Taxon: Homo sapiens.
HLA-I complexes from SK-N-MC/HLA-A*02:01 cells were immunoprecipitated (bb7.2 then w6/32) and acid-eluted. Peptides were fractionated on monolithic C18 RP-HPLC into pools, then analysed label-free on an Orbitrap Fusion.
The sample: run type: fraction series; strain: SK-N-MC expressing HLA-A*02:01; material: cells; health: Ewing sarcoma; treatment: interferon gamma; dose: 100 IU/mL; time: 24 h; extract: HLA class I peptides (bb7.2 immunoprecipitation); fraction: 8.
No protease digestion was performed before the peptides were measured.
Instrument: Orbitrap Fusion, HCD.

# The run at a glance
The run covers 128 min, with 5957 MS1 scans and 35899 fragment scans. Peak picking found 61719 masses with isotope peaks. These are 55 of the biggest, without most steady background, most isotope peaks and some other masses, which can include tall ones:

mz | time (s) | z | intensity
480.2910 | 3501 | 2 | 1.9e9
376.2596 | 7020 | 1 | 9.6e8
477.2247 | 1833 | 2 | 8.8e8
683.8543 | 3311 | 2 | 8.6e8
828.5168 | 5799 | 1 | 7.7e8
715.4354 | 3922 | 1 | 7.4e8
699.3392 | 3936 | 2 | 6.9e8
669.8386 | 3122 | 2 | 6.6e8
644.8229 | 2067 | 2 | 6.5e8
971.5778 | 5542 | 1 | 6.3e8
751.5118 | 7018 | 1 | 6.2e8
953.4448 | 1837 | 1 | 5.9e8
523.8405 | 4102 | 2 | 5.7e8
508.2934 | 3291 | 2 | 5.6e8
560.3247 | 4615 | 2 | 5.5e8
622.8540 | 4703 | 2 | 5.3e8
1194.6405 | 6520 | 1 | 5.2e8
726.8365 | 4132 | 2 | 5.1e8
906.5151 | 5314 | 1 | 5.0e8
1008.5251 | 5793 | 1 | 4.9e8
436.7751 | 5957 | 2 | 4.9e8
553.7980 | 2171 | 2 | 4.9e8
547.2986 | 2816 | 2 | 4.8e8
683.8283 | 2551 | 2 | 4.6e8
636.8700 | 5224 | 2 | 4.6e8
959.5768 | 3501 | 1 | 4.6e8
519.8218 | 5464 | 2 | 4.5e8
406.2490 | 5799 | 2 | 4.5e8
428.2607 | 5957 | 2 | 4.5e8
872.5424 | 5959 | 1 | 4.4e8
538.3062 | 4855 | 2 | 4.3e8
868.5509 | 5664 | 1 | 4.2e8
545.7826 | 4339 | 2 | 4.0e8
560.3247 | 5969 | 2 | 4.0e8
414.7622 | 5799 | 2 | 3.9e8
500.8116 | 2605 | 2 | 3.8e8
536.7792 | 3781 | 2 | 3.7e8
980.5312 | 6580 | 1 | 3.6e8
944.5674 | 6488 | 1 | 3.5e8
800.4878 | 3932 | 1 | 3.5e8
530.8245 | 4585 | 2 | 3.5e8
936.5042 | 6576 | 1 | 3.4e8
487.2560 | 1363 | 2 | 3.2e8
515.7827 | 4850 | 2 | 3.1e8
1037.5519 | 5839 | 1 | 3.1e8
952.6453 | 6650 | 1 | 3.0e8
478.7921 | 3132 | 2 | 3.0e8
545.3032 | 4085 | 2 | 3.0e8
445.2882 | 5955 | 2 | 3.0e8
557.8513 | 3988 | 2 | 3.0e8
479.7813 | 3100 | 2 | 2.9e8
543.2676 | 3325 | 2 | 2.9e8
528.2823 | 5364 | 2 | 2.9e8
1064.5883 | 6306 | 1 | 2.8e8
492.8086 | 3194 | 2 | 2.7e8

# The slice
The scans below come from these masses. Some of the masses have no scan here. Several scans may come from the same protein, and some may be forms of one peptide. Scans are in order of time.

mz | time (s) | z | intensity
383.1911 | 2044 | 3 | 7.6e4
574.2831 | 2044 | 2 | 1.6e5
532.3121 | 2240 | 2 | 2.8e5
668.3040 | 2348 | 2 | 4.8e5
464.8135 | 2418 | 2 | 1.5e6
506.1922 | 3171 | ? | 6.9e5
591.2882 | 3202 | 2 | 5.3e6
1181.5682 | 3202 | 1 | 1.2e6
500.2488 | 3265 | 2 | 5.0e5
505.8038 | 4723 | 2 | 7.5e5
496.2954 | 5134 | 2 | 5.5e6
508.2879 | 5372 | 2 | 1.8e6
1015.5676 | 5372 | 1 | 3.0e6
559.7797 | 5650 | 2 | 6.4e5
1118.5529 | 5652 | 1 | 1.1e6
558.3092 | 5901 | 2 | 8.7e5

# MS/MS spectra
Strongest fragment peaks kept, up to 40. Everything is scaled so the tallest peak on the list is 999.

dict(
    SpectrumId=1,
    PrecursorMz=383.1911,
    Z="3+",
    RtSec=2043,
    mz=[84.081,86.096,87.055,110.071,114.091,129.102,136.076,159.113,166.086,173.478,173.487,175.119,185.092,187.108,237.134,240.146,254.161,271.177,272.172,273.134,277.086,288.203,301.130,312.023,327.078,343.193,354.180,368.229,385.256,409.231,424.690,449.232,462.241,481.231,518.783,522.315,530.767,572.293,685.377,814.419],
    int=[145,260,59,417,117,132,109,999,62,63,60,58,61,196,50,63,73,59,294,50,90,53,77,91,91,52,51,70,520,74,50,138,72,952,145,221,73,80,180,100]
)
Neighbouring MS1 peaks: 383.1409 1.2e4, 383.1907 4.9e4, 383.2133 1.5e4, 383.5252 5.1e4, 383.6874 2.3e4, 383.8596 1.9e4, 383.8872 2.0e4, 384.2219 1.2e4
Ranking:
#1 SVM[+15.9949]EYHPRI: 0.99
Protein: Cyclin-H (CCNH, P51946)
Fragment ions: y2 288.203, y3 385.256, y4 522.315, y5 685.377, y5^2 343.193, y6 814.419, y7^2 481.231, y8^2 530.767, y8^3 354.180, b2 187.108, y1-18 114.091, y2-17 271.177, y3-17 368.229, y7-64^2 449.232, a2 159.113, internal PR 254.161, internal YH-28 273.134, internal M[+15.9949]E 277.086, internal YH 301.130, immonium L/I 86.096, immonium H 110.071, immonium Y 136.076

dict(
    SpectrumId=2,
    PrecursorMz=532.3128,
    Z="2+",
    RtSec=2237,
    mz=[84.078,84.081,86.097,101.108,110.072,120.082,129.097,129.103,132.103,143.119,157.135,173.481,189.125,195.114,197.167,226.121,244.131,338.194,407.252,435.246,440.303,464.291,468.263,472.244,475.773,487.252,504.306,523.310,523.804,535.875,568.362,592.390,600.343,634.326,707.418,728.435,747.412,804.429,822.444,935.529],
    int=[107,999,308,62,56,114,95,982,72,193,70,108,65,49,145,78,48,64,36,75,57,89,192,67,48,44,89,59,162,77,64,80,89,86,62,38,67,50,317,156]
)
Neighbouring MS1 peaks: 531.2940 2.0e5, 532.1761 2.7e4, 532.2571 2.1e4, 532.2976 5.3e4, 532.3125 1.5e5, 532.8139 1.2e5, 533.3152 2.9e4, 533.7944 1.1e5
Ranking:
#1 KIDDKKFGL: 0.99
Protein: Sprouty-related, EVH1 domain-containing protein 1 (SPRED1, Q7Z699)
Fragment ions: y1 132.103, y2 189.125, y4 464.291, y5 592.390, y6 707.418, y7 822.444, y8 935.529, y8^2 468.263, b4 472.244, b5 600.343, b6 728.435, y7-18 804.429, a1 101.108, precursor-18^2 523.310, precursor-17^2 523.804, immonium K-17 84.081, immonium L/I 86.097, immonium F 120.082

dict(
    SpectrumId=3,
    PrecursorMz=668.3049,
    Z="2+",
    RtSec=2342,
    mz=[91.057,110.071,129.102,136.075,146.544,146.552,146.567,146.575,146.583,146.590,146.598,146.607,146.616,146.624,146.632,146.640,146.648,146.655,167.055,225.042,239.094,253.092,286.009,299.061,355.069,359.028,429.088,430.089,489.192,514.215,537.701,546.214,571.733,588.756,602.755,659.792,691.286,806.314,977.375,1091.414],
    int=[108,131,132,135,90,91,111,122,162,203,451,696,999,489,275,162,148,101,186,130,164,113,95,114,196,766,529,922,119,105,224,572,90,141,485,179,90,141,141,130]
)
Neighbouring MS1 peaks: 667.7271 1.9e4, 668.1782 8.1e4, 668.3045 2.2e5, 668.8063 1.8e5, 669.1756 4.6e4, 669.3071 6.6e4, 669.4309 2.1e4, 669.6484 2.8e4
Ranking:
#1 KM[+15.9949]HDYDGNNLL: 0.90
Protein: Multiple coagulation factor deficiency protein 2 (MCFD2, Q8NI22)
Fragment ions: b5 691.286, b6 806.314, b8 977.375, b8^2 489.192, b9 1091.414, b9^2 546.214, b10^2 602.755, b9-17^2 537.701, precursor-17^2 659.792, immonium H 110.071, immonium Y 136.075

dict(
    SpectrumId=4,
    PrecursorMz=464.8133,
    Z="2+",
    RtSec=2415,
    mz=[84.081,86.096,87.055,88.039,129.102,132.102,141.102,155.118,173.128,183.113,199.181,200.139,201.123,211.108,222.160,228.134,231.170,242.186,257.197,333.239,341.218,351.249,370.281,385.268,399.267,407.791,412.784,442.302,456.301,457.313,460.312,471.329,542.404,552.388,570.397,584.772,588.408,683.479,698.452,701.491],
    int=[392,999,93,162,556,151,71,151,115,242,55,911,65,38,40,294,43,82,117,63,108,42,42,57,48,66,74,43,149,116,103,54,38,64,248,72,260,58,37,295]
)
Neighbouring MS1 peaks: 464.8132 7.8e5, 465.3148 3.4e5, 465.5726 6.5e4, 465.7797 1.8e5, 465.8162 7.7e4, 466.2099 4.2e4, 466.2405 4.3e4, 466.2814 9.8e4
Ranking:
#1 NLIKKTVL: 0.95
Protein: WD repeat-containing protein 43 (WDR43, Q15061)
Fragment ions: y1 132.102, y2 231.170, y4 460.312, y5 588.408, y6 701.491, y6^2 351.249, y7^2 407.791, b2 228.134, b3 341.218, b6 698.452, b7^2 399.267, y4-18 442.302, y5-18 570.397, y6-18 683.479, b2-17 211.108, a1 87.055, a2 200.139, precursor-17^2 456.301, internal TV-28 173.128, internal TV-18 183.113, internal TV 201.123, internal IK 242.186, internal KK 257.197, internal IKK 370.281, internal KKTV 457.313, internal IKKT 471.329, immonium K-17 84.081, immonium L/I 86.096

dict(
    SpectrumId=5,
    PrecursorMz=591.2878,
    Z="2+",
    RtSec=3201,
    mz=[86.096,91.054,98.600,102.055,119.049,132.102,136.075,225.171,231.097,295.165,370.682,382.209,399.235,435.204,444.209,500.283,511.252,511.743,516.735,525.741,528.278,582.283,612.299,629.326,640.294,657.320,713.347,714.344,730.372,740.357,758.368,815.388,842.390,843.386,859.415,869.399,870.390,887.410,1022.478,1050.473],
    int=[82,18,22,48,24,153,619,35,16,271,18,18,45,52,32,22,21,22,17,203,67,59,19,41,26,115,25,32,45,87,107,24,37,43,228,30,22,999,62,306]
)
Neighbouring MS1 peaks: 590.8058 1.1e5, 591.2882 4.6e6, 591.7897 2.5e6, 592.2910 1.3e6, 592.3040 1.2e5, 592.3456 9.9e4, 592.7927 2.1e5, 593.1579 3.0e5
Ranking:
#1 RLEEETEYL: 0.99
Protein: Protein bicaudal D homolog 2 (BICD2, Q8TD16)
Fragment ions: y1 132.102, y2 295.165, b3 399.235, b4 528.278, b5 657.320, b6 758.368, b7 887.410, b7^2 444.209, b8 1050.473, b8^2 525.741, b3-17 382.209, b4-17 511.252, b5-17 640.294, b6-18 740.357, b6-18^2 370.682, b7-18 869.399, b7-17 870.390, b7-18^2 435.204, b8-18^2 516.735, a4 500.283, a5 629.326, a6 730.372, a7 859.415, a8 1022.478, precursor-18^2 582.283, internal ET 231.097, immonium L/I 86.096, immonium E 102.055, immonium Y 136.075

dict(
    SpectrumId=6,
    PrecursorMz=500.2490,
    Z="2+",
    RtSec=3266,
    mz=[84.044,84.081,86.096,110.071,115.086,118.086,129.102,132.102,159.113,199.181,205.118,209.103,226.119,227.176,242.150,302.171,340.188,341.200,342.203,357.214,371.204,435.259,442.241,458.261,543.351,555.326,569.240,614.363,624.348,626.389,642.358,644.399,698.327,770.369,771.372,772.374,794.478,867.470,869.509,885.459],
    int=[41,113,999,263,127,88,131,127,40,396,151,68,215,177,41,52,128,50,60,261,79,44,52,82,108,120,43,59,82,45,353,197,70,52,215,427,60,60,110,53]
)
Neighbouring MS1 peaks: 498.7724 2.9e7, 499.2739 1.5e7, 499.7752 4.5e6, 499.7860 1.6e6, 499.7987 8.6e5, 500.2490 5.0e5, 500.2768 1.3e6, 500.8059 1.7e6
Ranking:
#1 GLHQDFPSV: 0.90
Protein: Cytosol aminopeptidase (LAP3, P28838)
Fragment ions: y1 118.086, y2 205.118, y3 302.171, b6 698.327, immonium Q-17 84.044, immonium L/I 86.096, immonium H 110.071
Likely also present: KISTITPQI (2+, m/z 500.81): y1 132.102, y3 357.214, y4 458.261, b5 543.351, b6 644.399, b8 869.509

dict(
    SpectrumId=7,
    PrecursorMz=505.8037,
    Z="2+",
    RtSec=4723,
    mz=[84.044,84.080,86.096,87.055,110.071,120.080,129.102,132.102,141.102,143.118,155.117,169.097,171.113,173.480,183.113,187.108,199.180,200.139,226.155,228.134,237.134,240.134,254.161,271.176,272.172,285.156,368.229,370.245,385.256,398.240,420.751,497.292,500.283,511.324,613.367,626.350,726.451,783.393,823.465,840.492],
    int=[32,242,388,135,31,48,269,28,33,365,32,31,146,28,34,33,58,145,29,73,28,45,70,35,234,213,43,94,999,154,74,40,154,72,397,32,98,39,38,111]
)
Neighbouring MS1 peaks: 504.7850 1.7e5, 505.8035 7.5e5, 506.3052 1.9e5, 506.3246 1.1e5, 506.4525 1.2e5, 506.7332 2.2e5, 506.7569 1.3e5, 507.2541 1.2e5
Ranking:
#1 VANILDPRI: 0.98
Protein: Vacuolar protein sorting-associated protein 53 homolog (VPS53, Q5VIR6)
Fragment ions: y1 132.102, y3 385.256, y4 500.283, y5 613.367, y6 726.451, y7 840.492, y7^2 420.751, b2 171.113, b3 285.156, b4 398.240, b5 511.324, b6 626.350, y2-17 271.176, y3-17 368.229, y7-17 823.465, a2 143.118, a4 370.245, precursor-17^2 497.292, internal NI-28 200.139, internal NI 228.134, internal PR 254.161, immonium L/I 86.096, immonium N 87.055

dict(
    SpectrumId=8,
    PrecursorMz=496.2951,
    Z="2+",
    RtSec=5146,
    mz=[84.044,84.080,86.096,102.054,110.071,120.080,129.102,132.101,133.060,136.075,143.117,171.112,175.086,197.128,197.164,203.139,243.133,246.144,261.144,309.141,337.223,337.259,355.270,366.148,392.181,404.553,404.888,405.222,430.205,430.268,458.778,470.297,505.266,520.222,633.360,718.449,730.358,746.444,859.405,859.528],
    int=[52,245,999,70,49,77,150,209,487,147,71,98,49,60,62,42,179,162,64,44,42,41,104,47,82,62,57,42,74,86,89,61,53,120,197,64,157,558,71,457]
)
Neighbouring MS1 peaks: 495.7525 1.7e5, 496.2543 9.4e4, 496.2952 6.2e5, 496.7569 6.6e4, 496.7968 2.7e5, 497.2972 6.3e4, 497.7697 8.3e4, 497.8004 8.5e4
Ranking:
#1 KLIDYILGG: 0.99
Protein: Protein phosphatase 1 regulatory subunit 15B (PPP1R15B, Q5SWA1)
Fragment ions: y2 133.060, y3 246.144, b3 355.270, b4 470.297, b5 633.360, b6 746.444, b7 859.528, b7^2 430.268, b8^2 458.778, b3-18 337.259, a6 718.449, internal LG-28 143.117, internal LG 171.112, internal IDY 392.181, internal LIDY 505.266, immonium K-17 84.080, immonium L/I 86.096, immonium Y 136.075

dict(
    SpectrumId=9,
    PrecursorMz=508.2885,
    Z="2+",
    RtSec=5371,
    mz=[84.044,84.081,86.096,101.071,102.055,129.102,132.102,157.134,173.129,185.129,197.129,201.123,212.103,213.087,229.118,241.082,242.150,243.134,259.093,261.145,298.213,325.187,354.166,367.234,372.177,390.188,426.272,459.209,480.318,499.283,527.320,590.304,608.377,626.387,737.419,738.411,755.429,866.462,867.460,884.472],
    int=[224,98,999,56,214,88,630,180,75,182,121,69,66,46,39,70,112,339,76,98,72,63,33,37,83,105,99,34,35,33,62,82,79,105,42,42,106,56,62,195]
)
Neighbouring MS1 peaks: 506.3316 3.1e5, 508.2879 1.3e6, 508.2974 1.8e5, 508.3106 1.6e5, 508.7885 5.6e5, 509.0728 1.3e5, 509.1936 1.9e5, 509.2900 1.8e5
Ranking:
#1 ALLQTVEEL: 0.99
Protein: TBC1 domain family member 1 (TBC1D1, Q86TI0)
Fragment ions: y1 132.102, y2 261.145, y3 390.188, y5 590.304, b2 185.129, b3 298.213, b4 426.272, b5 527.320, b6 626.387, b7 755.429, b8 884.472, y2-18 243.134, y3-18 372.177, b6-18 608.377, b7-18 737.419, b8-18 866.462, a2 157.134, precursor-18^2 499.283, internal TV-28 173.129, internal TV 201.123, internal VE 229.118, internal EE-18 241.082, internal LQ 242.150, internal EE 259.093, internal TVEE 459.209, immonium E-18 84.044, immonium L/I 86.096, immonium Q 101.071, immonium E 102.055, b8-18 13C 867.460

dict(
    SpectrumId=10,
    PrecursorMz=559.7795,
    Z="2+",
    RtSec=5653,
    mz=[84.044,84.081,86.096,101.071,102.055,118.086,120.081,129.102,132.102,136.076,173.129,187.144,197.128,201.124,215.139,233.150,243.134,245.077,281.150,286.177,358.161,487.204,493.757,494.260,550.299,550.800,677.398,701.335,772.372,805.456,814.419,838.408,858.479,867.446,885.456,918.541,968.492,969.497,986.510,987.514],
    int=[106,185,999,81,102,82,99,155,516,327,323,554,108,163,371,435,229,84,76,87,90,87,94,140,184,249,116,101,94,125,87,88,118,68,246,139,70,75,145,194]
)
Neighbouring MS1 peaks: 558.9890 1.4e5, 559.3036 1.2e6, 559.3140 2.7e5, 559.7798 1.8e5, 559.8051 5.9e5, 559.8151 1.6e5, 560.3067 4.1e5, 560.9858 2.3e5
Ranking:
#1 SLGYGFVNYV: 0.90
Protein: ELAV-like protein 1 (ELAVL1, Q15717)
Fragment ions: y1 118.086, y2 281.150, y4 494.260, b2 201.124, b8 838.408, a2 173.129, immonium L/I 86.096, immonium F 120.081, immonium Y 136.076
Likely also present: TLIEDEIATI (2+, m/z 559.30): y1 132.102, b2 215.139, y2 233.150, b6 701.335, b7 814.419, b8 885.456, b9 986.510

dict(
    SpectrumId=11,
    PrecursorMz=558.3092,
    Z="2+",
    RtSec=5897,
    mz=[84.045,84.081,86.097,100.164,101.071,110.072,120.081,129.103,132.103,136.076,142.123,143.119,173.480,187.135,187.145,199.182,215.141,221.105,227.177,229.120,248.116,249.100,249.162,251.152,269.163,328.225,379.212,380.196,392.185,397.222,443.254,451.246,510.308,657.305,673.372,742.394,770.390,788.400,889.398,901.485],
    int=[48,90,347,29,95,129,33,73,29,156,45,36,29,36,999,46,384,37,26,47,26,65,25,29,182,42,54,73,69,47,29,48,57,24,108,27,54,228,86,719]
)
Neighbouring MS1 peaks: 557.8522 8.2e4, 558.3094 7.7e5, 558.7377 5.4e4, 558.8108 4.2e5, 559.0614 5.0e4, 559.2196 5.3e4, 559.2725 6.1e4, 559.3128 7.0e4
Ranking:
#1 TILDYIQHL: 0.99
Protein: N-alpha-acetyltransferase 60 (NAA60, Q9H7X0)
Fragment ions: y1 132.103, y2 269.163, y3 397.222, y4 510.308, y5 673.372, y6 788.400, y7 901.485, y7^2 451.246, b2 215.141, b3 328.225, b4 443.254, y2-18 251.152, y3-18 379.212, y3-17 380.196, y6-18 770.390, a2 187.145, internal IL-28 199.182, internal IL 227.177, internal LD 229.120, internal LDY 392.185, immonium Q-17 84.045, immonium L/I 86.097, immonium Q 101.071, immonium H 110.072, immonium Y 136.076

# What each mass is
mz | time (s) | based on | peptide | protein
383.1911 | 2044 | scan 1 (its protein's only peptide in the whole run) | SVM[+15.9949]EYHPRI | CCNH (rests on one peptide)
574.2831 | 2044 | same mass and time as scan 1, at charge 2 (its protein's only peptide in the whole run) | SVM[+15.9949]EYHPRI | CCNH (rests on one peptide)
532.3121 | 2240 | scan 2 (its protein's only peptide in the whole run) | KIDDKKFGL | SPRED1 (rests on one peptide)
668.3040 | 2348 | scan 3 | KM[+15.9949]HDYDGNNLL | MCFD2
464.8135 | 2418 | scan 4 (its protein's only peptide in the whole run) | NLIKKTVL | WDR43 (rests on one peptide)
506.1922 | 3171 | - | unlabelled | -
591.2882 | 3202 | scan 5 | RLEEETEYL | BICD2
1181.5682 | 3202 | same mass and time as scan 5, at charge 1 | RLEEETEYL | BICD2
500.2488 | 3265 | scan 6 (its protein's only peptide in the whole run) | GLHQDFPSV | LAP3 (rests on one peptide)
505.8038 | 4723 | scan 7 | VANILDPRI | VPS53
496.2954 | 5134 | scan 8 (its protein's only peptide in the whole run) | KLIDYILGG | PPP1R15B (rests on one peptide)
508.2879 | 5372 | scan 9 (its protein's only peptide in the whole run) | ALLQTVEEL | TBC1D1 (rests on one peptide)
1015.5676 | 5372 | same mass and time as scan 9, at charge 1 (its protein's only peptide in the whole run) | ALLQTVEEL | TBC1D1 (rests on one peptide)
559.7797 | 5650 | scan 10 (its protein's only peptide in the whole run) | SLGYGFVNYV | ELAVL1 (rests on one peptide)
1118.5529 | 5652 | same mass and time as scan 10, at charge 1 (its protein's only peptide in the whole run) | SLGYGFVNYV | ELAVL1 (rests on one peptide)
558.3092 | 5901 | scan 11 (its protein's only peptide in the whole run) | TILDYIQHL | NAA60 (rests on one peptide)